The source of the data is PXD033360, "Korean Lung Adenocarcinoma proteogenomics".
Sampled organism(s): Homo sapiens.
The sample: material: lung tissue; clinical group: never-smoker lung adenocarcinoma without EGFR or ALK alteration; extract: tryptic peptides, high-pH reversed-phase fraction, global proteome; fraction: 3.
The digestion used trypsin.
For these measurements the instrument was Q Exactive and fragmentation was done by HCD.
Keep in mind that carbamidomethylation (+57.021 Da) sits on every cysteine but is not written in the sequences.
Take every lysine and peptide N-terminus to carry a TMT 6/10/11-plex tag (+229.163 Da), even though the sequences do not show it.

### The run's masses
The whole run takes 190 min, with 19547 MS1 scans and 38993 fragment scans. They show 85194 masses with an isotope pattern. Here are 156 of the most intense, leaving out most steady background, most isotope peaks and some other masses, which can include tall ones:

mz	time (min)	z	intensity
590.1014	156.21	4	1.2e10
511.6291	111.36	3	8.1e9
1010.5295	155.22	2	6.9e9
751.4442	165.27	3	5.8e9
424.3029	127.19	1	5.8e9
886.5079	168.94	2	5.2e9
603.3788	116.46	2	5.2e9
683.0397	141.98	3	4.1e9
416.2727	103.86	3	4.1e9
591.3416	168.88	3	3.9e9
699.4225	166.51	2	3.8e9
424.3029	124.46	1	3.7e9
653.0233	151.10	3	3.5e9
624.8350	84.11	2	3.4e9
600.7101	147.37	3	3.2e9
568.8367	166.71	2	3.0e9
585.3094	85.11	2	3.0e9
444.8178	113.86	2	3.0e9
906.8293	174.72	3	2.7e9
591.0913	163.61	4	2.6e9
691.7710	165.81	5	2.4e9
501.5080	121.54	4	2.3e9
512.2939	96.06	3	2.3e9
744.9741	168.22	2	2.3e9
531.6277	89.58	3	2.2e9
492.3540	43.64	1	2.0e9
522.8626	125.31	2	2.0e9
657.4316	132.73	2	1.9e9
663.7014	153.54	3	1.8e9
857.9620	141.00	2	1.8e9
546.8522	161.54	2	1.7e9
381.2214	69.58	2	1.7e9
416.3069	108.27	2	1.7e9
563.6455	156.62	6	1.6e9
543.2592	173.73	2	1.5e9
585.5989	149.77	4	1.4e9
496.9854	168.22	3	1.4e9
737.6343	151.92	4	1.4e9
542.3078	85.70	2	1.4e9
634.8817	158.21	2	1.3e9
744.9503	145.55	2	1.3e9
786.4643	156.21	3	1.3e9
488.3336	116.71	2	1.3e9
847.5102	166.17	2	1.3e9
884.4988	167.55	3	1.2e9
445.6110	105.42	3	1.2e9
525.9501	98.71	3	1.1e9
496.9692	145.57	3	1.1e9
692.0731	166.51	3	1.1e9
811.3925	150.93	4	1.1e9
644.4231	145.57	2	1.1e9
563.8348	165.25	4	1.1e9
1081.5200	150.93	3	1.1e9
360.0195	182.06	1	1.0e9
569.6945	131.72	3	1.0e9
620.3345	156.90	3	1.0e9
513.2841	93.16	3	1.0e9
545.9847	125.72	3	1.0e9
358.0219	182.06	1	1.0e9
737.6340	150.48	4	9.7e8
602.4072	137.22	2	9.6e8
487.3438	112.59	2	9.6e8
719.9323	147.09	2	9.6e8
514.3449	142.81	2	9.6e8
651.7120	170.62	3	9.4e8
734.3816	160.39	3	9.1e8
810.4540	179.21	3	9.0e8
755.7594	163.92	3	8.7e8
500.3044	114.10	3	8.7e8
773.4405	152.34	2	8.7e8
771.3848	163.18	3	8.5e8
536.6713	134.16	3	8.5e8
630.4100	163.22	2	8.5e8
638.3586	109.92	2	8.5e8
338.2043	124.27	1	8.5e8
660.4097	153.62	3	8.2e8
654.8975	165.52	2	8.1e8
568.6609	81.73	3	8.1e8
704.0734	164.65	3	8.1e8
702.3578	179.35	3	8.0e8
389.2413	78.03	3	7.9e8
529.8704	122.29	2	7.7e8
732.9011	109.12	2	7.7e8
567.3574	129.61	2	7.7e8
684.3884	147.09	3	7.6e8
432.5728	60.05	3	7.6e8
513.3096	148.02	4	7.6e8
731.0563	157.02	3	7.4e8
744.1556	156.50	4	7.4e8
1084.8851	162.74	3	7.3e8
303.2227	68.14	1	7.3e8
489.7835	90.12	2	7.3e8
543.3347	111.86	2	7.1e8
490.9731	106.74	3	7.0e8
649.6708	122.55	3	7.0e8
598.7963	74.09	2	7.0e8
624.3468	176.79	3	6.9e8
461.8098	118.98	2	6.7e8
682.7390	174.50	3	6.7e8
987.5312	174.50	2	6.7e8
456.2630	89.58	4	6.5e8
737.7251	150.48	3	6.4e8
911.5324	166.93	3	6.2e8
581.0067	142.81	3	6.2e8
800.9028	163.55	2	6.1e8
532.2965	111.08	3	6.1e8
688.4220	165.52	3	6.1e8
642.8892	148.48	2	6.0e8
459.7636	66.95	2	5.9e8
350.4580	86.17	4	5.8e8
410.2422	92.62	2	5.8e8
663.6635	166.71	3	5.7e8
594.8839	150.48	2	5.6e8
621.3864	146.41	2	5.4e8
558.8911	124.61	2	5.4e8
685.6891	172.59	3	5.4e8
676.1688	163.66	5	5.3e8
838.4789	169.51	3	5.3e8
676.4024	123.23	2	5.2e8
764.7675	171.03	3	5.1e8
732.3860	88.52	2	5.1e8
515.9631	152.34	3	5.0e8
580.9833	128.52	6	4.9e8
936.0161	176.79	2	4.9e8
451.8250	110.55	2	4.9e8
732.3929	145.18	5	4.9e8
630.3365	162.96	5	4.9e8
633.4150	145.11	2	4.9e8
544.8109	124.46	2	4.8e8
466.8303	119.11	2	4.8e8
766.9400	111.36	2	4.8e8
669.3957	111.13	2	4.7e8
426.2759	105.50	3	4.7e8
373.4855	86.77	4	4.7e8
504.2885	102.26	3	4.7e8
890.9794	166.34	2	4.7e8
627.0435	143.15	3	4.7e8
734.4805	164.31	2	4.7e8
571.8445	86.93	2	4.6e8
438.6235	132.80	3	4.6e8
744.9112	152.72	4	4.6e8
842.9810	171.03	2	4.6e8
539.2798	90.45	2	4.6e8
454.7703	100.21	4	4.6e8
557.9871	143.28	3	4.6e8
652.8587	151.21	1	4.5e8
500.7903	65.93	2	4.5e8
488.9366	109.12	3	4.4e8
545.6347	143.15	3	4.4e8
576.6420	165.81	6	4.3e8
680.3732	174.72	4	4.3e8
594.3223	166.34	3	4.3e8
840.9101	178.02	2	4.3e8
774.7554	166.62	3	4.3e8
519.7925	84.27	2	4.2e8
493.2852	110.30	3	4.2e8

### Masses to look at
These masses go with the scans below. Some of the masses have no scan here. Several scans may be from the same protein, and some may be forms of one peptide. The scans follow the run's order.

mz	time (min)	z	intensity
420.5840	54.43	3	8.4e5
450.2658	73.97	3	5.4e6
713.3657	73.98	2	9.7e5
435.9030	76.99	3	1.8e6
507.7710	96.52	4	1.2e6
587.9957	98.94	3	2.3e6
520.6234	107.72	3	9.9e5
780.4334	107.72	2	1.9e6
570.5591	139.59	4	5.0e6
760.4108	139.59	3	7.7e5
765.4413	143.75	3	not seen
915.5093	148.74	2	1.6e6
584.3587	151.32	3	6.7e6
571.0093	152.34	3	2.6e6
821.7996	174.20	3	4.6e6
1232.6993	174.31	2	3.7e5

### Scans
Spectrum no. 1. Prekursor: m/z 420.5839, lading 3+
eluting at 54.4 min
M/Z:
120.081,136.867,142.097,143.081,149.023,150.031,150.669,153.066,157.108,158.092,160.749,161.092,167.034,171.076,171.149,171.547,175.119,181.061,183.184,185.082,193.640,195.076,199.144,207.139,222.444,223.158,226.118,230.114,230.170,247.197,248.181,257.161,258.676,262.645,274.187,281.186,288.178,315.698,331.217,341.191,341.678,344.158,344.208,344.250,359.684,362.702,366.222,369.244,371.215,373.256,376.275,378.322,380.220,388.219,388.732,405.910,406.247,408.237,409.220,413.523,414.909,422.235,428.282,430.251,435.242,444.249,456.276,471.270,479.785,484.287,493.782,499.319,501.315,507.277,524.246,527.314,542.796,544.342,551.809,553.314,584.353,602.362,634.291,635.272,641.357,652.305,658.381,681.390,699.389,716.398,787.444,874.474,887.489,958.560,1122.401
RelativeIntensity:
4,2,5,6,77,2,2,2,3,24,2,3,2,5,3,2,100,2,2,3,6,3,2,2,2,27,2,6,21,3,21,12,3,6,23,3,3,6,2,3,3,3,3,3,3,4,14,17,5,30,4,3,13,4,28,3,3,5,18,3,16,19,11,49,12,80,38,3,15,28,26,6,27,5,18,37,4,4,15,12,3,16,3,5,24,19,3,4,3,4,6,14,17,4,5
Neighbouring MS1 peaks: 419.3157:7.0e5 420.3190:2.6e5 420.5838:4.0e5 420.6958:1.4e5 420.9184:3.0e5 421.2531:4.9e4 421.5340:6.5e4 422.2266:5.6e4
Peptide: RSANTQVVR
Reliability: very high, 99%
Assigned peaks: y1-H2O 157.108 | y1-NH3 158.092 | VV-CO internal 171.149 | y1 175.119 | b1^2 193.640 | VV internal 199.144 | TQ internal 230.114 | whole tag 230.170 | y2-NH3 257.161 | y2 274.187 | NTQ internal 344.158 | b5-H2O^2 371.215 | y3 373.256 | b5^2 380.220 | parent-NH3^3 414.909 | b6-H2O^2 435.242 | b6^2 444.249 | b2-NH3 456.276 | y4-NH3 484.287 | b7^2 493.782 | y4 501.315 | b3-NH3 527.314 | b3 544.342 | y5-H2O 584.353 | y5 602.362 | b4-NH3 641.357 | b4 658.381 | y7 787.444 | y8 874.474 | b6 887.489

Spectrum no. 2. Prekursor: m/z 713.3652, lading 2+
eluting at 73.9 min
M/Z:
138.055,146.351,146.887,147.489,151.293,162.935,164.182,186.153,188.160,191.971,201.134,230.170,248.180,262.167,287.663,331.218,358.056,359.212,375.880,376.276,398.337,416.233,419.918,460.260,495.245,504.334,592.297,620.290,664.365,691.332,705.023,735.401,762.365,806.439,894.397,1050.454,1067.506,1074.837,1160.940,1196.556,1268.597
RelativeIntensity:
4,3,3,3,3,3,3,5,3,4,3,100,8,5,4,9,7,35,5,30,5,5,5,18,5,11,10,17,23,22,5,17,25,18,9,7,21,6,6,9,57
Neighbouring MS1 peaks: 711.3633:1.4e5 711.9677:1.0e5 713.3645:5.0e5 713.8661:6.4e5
Peptide: ETCAACQK
Reliability: very high, 99%
Assigned peaks: whole tag 230.170 | a1 331.218 | b1 359.212 | y1 376.276 | b2 460.260 | y2 504.334 | a3 592.297 | b3 620.290 | y3 664.365 | b4 691.332 | y4 735.401 | b5 762.365 | y5 806.439 | b7 1050.454

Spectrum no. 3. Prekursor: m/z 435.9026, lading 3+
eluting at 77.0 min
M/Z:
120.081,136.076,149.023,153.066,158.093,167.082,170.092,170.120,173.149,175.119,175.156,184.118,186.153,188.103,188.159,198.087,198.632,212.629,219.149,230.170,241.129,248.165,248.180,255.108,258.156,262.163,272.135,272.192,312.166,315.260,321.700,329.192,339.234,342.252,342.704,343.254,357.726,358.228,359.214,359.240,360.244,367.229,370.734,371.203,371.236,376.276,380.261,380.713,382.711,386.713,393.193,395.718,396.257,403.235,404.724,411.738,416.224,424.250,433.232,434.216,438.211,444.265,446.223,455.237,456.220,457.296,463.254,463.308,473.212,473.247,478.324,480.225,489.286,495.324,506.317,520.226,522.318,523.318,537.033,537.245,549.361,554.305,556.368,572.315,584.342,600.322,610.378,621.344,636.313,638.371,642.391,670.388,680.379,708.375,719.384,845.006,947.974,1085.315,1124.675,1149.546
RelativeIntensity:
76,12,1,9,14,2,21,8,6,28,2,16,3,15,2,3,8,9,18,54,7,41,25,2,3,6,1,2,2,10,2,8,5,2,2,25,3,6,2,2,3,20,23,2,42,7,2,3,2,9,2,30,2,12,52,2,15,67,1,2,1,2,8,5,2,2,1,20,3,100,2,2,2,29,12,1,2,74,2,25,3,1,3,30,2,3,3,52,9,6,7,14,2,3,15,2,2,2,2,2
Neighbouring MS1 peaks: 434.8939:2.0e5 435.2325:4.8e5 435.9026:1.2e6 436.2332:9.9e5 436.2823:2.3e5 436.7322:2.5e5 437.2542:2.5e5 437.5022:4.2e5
Peptide: HGVFVGSAM(ox)R
Reliability: very high, 99%
Assigned peaks: Imm-F 120.081 | y2-NH3^2 153.066 | y1-NH3 158.093 | y1 175.119 | b1^2 184.118 | b2^2 212.629 | whole tag 230.170 | y2-CH4SO 258.156 | b3^2 262.163 | y3-CH4SO 329.192 | a1 339.234 | b1 367.229 | y3 393.193 | a2 396.257 | GVFV internal 403.235 | y4-CH4SO 416.224 | b2 424.250 | y5-CH4SO 473.247 | y4 480.225 | a3 495.324 | b3 523.318 | y5 537.245 | y6-CH4SO 572.315 | y6 636.313 | a4 642.391 | b4 670.388 | y7-CH4SO 719.384

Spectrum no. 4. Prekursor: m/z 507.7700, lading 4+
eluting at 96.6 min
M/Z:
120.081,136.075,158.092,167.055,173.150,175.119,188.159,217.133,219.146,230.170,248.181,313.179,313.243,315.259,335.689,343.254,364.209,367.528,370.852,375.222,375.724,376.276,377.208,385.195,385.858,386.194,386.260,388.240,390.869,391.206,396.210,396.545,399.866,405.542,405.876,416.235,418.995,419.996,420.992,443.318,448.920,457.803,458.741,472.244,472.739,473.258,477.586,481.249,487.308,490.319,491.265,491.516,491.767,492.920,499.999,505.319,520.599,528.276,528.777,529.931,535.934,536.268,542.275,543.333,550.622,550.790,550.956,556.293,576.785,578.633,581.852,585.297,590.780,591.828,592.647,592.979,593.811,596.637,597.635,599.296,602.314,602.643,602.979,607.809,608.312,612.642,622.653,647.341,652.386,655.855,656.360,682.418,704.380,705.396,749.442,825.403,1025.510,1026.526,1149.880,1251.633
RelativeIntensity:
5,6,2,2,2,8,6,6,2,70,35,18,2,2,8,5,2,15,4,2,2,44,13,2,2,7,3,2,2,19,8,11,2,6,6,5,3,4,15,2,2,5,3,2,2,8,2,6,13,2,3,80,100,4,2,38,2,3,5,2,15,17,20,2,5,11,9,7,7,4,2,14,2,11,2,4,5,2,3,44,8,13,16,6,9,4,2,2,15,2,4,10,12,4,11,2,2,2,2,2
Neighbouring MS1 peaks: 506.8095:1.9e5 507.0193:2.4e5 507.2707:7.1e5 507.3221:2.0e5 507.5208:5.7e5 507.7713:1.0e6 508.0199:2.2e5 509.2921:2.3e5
Peptide: GEGM(ox)PQYRNPFEK picked at isotope +1
Reliability: high, 90%
Assigned peaks: Imm-F 120.081 | Imm-Y 136.075 | whole tag 230.170 | y4^2 375.222 | y4^2 13C 375.724 | y1 376.276 | a2 388.240 | b2 416.235 | b3 473.258 | y2-H2O 487.308 | parent-CH4SO^4 491.516 | parent-CH4SO^4 13C 491.767 | y2 505.319 | b4-CH4SO 556.293 | y7^2 591.828 | y8-NH3^2 647.341 | y3 652.386 | y8^2 655.855 | y8^2 13C 656.360 | y9^2 704.380 | y4 749.442

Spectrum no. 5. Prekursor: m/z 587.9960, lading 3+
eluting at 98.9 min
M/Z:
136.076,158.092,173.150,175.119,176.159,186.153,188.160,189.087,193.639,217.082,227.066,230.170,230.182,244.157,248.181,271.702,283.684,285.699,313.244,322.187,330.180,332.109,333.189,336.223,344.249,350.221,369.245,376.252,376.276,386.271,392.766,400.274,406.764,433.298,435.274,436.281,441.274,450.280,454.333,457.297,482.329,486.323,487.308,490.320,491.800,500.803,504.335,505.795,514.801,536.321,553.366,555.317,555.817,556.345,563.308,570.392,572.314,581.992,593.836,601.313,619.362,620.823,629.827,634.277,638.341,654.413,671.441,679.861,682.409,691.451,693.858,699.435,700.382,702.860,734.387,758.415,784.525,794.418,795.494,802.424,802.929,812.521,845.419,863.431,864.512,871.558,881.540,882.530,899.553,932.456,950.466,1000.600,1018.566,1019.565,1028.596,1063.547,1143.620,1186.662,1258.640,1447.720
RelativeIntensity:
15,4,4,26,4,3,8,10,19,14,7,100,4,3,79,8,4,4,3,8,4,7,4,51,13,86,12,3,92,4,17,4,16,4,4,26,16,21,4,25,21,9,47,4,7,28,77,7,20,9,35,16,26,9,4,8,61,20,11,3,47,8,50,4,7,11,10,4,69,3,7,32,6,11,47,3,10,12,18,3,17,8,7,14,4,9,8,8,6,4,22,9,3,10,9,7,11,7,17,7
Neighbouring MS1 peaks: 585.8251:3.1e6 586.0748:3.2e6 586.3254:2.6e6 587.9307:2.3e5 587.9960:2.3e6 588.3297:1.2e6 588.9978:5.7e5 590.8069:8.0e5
Peptide: RIAELSEDDQK
Reliability: very high, 99%
Assigned peaks: SE-CO internal 189.087 | b1^2 193.639 | SE internal 217.082 | whole tag 230.170 | y2-NH3^2 244.157 | b3^2 285.699 | SED internal 332.109 | b4^2 350.221 | y1 376.276 | b1 386.271 | b5^2 406.764 | b6-H2O^2 441.274 | b6^2 450.280 | b2-NH3 482.329 | y2-H2O 486.323 | y2-NH3 487.308 | y2 504.335 | b7-H2O^2 505.795 | b7^2 514.801 | b3-NH3 553.366 | b8-H2O^2 563.308 | b3 570.392 | b8^2 572.314 | parent-H2O^3 581.992 | y3 619.362 | b9-H2O^2 620.823 | b9^2 629.827 | a4 671.441 | b4-NH3 682.409 | b10^2 693.858 | b4 699.435 | y4 734.387 | a5 784.525 | b5-NH3 795.494 | b5 812.521 | y5-H2O 845.419 | y5 863.431 | a6 871.558 | b6-H2O 881.540 | b6-NH3 882.530 | b6 899.553 | y6-H2O 932.456 | y6 950.466 | a7 1000.600 | b7 1028.596 | y7 1063.547 | b8 1143.620 | b9 1258.640

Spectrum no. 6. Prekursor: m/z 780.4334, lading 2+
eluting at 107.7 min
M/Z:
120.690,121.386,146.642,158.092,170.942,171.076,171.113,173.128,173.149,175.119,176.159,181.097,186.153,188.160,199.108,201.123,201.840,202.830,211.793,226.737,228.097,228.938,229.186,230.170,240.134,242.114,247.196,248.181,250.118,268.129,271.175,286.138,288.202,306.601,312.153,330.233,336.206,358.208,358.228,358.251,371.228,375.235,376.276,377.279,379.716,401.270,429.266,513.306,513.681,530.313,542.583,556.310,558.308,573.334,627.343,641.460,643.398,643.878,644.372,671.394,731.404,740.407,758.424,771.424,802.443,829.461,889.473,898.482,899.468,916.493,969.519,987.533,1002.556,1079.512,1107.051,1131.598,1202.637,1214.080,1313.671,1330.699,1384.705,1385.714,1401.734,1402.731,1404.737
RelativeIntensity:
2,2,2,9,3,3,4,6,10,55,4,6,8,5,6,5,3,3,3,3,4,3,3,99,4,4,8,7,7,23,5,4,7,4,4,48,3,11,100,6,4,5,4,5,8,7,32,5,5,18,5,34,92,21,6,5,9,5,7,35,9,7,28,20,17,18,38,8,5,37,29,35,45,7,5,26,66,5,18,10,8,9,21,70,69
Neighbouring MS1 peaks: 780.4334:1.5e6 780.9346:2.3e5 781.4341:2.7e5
Peptide: QAEISASAPTSLR
Reliability: very high, 99%
Assigned peaks: y1-NH3 158.092 | PT-CO internal 171.113 | IS-CO internal 173.128 | y1 175.119 | PT-H2O internal 181.097 | PT internal 199.108 | IS internal 201.123 | whole tag 230.170 | PTS-H2O internal 268.129 | y2-NH3 271.175 | PTS internal 286.138 | y2 288.202 | a1 330.233 | y3-NH3 358.208 | b1 358.228 | y3 375.235 | a2 401.270 | b2 429.266 | a3 530.313 | y5-NH3 556.310 | b3 558.308 | y5 573.334 | y6-NH3 627.343 | a4 643.398 | y6 644.372 | b4 671.394 | y7 731.404 | b5-H2O 740.407 | b5 758.424 | parent-H2O^2 771.424 | y8 802.443 | b6 829.461 | y9 889.473 | b7-H2O 898.482 | b7-NH3 899.468 | b7 916.493 | b8-H2O 969.519 | b8 987.533 | y10 1002.556 | y11 1131.598 | y12 1202.637

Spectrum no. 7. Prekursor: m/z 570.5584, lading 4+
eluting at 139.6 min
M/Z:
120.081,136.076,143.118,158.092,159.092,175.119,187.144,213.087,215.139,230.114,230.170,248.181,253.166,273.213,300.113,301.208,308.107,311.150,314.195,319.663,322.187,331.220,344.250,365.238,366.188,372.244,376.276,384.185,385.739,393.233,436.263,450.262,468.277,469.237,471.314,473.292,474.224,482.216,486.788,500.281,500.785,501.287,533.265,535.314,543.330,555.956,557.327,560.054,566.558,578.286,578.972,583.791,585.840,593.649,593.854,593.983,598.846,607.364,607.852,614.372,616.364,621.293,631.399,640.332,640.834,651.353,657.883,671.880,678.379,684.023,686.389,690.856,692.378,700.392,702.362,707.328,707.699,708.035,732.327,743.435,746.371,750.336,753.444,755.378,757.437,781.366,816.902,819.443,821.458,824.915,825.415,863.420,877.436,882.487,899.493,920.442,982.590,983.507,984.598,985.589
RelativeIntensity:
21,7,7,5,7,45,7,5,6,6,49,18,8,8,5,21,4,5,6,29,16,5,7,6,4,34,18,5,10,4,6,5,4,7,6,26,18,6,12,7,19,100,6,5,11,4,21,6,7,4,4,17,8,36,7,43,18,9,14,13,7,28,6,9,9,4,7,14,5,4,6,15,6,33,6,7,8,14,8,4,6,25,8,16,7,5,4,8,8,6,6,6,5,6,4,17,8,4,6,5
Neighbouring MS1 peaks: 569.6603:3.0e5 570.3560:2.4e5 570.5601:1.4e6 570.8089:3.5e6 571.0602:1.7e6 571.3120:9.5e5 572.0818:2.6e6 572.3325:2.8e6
Peptide: AAEIRETLTQGLEFCRR
Reliability: very high, 99%
Assigned peaks: Imm-F 120.081 | y1-NH3 158.092 | y1 175.119 | TL-CO internal 187.144 | TL internal 215.139 | TQ internal 230.114 | whole tag 230.170 | a1 273.213 | b1 301.208 | FC internal 308.107 | y4-NH3^2 311.150 | y2-NH3 314.195 | y4^2 319.663 | y2 331.220 | a2 344.250 | b2 372.244 | y5^2 384.185 | b5^2 385.739 | b6^2 450.262 | y7^2 469.237 | a3 473.292 | y3-NH3 474.224 | IRET internal 500.281 | b7^2 500.785 | b3 501.287 | y8^2 533.265 | y13^3 555.956 | b8^2 557.327 | y9^2 583.791 | y14^3 593.649 | y14^3 13C 593.983 | b9-H2O^2 598.846 | b9^2 607.852 | b4 614.372 | y4-NH3 621.293 | y10^2 640.332 | y10^2 13C 640.834 | b10^2 671.880 | y11^2 690.856 | b11^2 700.392 | y12-H2O^2 746.371 | y5-NH3 750.336 | b5-NH3 753.444 | y12^2 755.378 | b13^2 821.458 | y13-NH3^2 824.915 | y13-NH3^2 13C 825.415 | y6-NH3 863.420 | b6-NH3 882.487 | y7-NH3 920.442

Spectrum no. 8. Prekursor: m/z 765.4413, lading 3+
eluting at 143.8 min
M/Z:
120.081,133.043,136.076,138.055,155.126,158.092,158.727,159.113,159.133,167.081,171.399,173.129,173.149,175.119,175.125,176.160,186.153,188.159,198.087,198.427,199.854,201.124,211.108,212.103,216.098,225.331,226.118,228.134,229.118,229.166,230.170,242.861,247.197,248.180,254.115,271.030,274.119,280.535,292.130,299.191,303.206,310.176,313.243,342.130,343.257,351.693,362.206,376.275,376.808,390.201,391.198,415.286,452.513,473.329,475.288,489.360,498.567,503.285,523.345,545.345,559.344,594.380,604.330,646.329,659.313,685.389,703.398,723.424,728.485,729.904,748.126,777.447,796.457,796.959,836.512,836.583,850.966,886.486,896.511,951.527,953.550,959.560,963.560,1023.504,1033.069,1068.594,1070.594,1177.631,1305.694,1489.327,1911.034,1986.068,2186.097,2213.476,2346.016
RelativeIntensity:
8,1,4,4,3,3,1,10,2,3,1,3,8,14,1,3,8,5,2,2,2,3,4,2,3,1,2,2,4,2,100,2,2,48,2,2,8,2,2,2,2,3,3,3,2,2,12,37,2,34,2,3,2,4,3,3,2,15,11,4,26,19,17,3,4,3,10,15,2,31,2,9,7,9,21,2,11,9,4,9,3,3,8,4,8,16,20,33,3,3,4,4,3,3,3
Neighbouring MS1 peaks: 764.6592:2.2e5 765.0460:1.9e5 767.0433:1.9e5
Peptide: CITVGKPEDIEAFK
Reliability: very high, 99%
Assigned peaks: Imm-F 120.081 | Imm-C(cam) 133.043 | TV-CO internal 173.129 | TV internal 201.124 | DI internal 229.118 | whole tag 230.170 | PED internal 342.130 | a1 362.206 | y1 376.275 | b1 390.201 | GK internal 415.286 | a2 475.288 | b2 503.285 | y2 523.345 | b6^2 559.344 | y3 594.380 | b3 604.330 | b4-H2O 685.389 | b4 703.398 | y4 723.424 | b9^2 729.904 | b10-H2O^2 777.447 | y10^2 796.457 | y10^2 13C 796.959 | y5 836.512 | b11^2 850.966 | b12^2 886.486 | y12^2 896.511 | y6 951.527 | y8 1177.631

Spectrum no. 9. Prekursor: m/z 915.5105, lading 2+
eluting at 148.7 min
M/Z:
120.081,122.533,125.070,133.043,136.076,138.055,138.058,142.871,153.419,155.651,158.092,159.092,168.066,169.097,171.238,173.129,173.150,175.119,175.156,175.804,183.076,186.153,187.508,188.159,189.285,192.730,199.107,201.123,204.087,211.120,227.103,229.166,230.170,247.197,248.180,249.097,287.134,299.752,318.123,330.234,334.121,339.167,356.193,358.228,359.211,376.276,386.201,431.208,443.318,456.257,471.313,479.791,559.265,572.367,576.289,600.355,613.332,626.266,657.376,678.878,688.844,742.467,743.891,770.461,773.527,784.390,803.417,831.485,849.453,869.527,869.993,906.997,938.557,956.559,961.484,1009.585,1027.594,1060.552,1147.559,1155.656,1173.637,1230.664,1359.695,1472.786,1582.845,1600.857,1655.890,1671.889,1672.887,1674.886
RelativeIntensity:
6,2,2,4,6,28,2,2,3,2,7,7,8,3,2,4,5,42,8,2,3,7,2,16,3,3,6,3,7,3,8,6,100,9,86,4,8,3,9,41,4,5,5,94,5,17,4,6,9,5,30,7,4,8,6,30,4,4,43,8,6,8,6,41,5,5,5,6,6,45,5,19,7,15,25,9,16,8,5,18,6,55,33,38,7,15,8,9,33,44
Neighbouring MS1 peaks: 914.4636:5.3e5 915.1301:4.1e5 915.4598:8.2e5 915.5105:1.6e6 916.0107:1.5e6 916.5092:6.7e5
Peptide: QLEGLVSAQVQLCR
Reliability: very high, 99%
Assigned peaks: Imm-C(cam) 133.043 | y1-NH3 158.092 | y1 175.119 | whole tag 230.170 | SAQ internal 287.134 | y2-NH3 318.123 | a1 330.234 | QVQ internal 356.193 | b1 358.228 | VSAQ internal 386.201 | y3-NH3 431.208 | a2 443.318 | b2 471.313 | y4-NH3 559.265 | a3 572.367 | y4 576.289 | b3 600.355 | b4 657.376 | a5 742.467 | b5 770.461 | y6 803.417 | b6 869.527 | parent-NH3^2 906.997 | b7-H2O 938.557 | b7 956.559 | y8 961.484 | b8-H2O 1009.585 | b8 1027.594 | y9 1060.552 | b9 1155.656 | y10 1173.637 | y11 1230.664 | y12 1359.695 | y13 1472.786 | b13 1655.890

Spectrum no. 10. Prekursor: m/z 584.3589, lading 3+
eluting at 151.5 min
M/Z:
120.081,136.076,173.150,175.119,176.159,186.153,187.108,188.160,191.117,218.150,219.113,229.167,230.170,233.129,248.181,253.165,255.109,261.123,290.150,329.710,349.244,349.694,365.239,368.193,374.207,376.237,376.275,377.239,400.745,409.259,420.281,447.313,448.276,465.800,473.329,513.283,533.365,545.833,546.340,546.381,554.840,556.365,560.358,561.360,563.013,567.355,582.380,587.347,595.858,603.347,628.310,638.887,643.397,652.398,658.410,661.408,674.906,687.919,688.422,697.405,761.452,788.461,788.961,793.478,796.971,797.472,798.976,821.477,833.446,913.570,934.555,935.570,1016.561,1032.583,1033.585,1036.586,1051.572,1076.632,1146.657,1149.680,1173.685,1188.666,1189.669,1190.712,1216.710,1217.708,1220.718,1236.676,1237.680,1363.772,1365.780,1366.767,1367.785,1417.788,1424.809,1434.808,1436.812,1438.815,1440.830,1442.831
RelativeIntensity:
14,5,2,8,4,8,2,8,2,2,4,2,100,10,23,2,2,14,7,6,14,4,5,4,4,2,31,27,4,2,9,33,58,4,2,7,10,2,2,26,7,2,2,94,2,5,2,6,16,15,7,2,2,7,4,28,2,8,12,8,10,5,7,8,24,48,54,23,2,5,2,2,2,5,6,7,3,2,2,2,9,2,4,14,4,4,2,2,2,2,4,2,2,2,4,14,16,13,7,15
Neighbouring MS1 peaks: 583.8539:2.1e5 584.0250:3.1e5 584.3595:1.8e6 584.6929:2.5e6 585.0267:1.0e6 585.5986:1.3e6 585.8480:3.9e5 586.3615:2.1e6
Peptide: FALPYIRDVAK
Reliability: very high, 99%
Assigned peaks: Imm-F 120.081 | Imm-Y 136.076 | whole tag 230.170 | PY-CO internal 233.129 | PY internal 261.123 | a1 349.244 | LPY internal 374.207 | y1 376.275 | b1 377.239 | y5-NH3^2 400.745 | y5^2 409.259 | a2 420.281 | y2 447.313 | b2 448.276 | y6^2 465.800 | a3 533.365 | b7^2 545.833 | y3 546.381 | b3 561.360 | y8-NH3^2 587.347 | y8^2 595.858 | b8^2 603.347 | y4-H2O 643.397 | y9^2 652.398 | b4 658.410 | y4 661.408 | y10^2 687.919 | y10^2 13C 688.422 | a5 793.478 | b5 821.477 | y6-NH3 913.570 | b6 934.555 | y7-NH3 1076.632 | y8-NH3 1173.685 | b8-NH3 1188.666 | y8 1190.712

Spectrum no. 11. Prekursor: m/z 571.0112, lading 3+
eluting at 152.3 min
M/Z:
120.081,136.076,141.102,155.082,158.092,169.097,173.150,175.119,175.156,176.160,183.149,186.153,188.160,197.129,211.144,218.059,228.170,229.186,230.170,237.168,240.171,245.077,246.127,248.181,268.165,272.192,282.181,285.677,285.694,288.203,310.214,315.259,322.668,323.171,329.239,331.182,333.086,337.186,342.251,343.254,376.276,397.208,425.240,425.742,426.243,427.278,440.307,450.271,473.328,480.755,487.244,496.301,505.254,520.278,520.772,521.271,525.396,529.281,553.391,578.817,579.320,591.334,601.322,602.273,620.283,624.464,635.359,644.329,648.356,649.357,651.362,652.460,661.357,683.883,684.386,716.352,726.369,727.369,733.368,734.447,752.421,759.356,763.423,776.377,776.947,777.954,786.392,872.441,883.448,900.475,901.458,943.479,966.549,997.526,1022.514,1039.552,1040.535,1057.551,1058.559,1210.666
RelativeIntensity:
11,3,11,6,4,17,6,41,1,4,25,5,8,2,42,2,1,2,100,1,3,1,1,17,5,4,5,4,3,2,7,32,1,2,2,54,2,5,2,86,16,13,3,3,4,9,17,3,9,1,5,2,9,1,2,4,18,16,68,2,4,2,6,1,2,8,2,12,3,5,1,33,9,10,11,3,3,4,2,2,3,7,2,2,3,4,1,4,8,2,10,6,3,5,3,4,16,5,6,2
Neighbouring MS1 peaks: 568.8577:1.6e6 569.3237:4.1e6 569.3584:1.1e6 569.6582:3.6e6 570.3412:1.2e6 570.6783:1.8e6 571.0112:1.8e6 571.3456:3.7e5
Peptide: LPLVPALDGCLRR picked at isotope +2
Reliability: very high, 99%
Assigned peaks: PA-CO internal 141.102 | y1-NH3 158.092 | PA internal 169.097 | y1 175.119 | PL-CO internal 183.149 | VP internal 197.129 | PL internal 211.144 | GC internal 218.059 | whole tag 230.170 | VPA internal 268.165 | PAL internal 282.181 | PLV internal 310.214 | a1 315.259 | y5-NH3^2 322.668 | y5-NH3^2 13C 323.171 | y5^2 331.182 | DGC internal 333.086 | b1 343.254 | PALD internal 397.208 | y3-NH3 427.278 | b2 440.307 | y8^2 480.755 | GCLR internal 487.244 | y9-H2O^2 520.278 | y9-NH3^2 520.772 | y9-NH3^2 13C 521.271 | a3 525.396 | y9^2 529.281 | b3 553.391 | y10^2 578.817 | y10^2 13C 579.320 | a4 624.464 | y11^2 635.359 | y5-NH3 644.329 | b4 652.460 | y5 661.357 | y12^2 683.883 | y12^2 13C 684.386 | y6-NH3 759.356 | y6 776.377 | y7-NH3 872.441 | y8-NH3 943.479 | y9-H2O 1039.552 | y9-NH3 1040.535 | y9 1057.551 | y9 13C 1058.559

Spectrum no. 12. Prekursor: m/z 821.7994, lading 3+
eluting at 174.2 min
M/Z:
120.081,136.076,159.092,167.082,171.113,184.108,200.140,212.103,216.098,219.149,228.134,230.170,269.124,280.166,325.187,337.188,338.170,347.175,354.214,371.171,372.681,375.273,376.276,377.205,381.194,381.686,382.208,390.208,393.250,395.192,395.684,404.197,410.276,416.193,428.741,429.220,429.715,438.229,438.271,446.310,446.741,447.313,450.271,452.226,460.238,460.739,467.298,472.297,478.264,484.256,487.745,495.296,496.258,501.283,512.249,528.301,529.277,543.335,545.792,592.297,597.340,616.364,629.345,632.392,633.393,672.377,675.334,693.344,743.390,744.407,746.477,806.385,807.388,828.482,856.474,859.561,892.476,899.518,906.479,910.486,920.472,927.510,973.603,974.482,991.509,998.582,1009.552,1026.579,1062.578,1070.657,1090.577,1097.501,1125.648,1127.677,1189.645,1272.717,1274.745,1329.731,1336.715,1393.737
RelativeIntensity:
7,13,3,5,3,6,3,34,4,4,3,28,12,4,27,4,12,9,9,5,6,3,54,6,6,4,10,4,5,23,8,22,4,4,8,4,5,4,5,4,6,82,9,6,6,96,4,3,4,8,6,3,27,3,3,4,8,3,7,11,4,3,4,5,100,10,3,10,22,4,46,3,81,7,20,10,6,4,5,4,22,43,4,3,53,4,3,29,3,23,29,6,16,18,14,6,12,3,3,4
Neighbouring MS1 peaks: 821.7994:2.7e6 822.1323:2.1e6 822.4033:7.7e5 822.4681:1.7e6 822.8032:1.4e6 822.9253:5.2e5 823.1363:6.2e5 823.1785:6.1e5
Peptide: M(ox)TNTNLAVVFGPNLLWAK
Reliability: very high, 99%
Assigned peaks: Imm-F 120.081 | Imm-W 159.092 | AV internal 171.113 | PN-CO internal 184.108 | NL-CO internal 200.140 | PN internal 212.103 | TN internal 216.098 | NL internal 228.134 | whole tag 230.170 | GPN internal 269.124 | PNL internal 325.187 | y1 376.276 | b1 377.205 | GPNL internal 382.208 | FGPN internal 416.193 | PNLL internal 438.271 | y2 447.313 | b3-CH4SO 528.301 | b3 592.297 | y3-NH3 616.364 | b4-CH4SO 629.345 | y3 633.393 | b4-H2O 675.334 | b4 693.344 | b5-CH4SO 743.390 | y4 746.477 | b5 807.388 | b6-CH4SO 856.474 | y5 859.561 | a6 892.476 | b6 920.472 | b7-CH4SO 927.510 | y6 973.603 | b7-NH3 974.482 | b7 991.509 | b8-CH4SO 1026.579 | a8 1062.578 | y7 1070.657 | b8 1090.577 | b9-CH4SO 1125.648 | y8 1127.677 | b9 1189.645 | b10-CH4SO 1272.717 | y9 1274.745 | b11-CH4SO 1329.731 | b10 1336.715 | b11 1393.737

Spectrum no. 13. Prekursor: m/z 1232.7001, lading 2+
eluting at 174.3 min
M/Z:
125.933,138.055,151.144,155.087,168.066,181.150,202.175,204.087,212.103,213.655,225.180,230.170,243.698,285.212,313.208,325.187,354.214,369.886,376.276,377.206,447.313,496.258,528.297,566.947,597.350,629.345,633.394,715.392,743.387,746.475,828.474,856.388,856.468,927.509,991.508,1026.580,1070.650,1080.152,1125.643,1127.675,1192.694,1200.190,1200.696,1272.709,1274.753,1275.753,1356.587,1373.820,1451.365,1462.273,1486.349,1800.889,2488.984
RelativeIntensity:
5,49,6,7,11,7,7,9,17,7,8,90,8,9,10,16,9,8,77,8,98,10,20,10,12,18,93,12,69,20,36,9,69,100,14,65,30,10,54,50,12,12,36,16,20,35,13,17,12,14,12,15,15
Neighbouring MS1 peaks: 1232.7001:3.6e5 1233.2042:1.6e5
Peptide: M(ox)TNTNLAVVFGPNLLWAK picked at isotope +1
Reliability: very high, 99%
Assigned peaks: whole tag 230.170 | PNL internal 325.187 | y1 376.276 | b1 377.206 | y2 447.313 | b3-CH4SO 528.297 | b4-CH4SO 629.345 | y3 633.394 | b5-CH4SO 743.387 | y4 746.475 | b6-CH4SO 856.468 | b7-CH4SO 927.509 | b7 991.508 | b8-CH4SO 1026.580 | y7 1070.650 | b9-CH4SO 1125.643 | y8 1127.675 | parent-CH4SO^2 1200.190 | parent-CH4SO^2 13C 1200.696 | b10-CH4SO 1272.709 | y9 1274.753 | y9 13C 1275.753 | y10 1373.820

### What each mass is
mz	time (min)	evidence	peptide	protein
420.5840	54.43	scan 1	RSANTQVVR	ARHGAP1
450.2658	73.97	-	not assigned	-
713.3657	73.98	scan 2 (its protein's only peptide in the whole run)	ETCAACQK	LIMD2 (rests on one peptide)
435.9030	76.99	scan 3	HGVFVGSAM(ox)R	PCK2
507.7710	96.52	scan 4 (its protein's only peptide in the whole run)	GEGM(ox)PQYRNPFEK picked at isotope +1	DNAJA2 (rests on one peptide)
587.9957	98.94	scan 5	RIAELSEDDQK	GTPBP4
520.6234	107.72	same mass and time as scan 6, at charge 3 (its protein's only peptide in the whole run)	QAEISASAPTSLR	SHBG (rests on one peptide)
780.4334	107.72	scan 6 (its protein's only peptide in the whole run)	QAEISASAPTSLR	SHBG (rests on one peptide)
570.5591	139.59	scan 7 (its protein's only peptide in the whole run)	AAEIRETLTQGLEFCRR	LSS (rests on one peptide)
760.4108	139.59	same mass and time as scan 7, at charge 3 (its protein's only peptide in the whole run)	AAEIRETLTQGLEFCRR	LSS (rests on one peptide)
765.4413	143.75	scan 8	CITVGKPEDIEAFK	DLAT
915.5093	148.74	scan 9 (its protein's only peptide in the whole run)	QLEGLVSAQVQLCR	WNT11 (rests on one peptide)
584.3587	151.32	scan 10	FALPYIRDVAK	UROD
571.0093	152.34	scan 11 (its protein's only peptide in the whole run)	LPLVPALDGCLRR picked at isotope +2	SHBG (rests on one peptide)
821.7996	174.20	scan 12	M(ox)TNTNLAVVFGPNLLWAK	ARHGAP1
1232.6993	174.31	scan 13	M(ox)TNTNLAVVFGPNLLWAK picked at isotope +1	ARHGAP1

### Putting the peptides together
- Scans 1, 12 and 13: 2 peptides of Rho GTPase-activating protein 1 (ARHGAP1, Q07960). These scans cover residues 283-291 and 387-404 of its 439 residues.
- Scans 6 and 11: 2 peptides of Sex hormone-binding globulin (SHBG, P04278). These scans cover residues 184-196 and 203-215 of its 402 residues.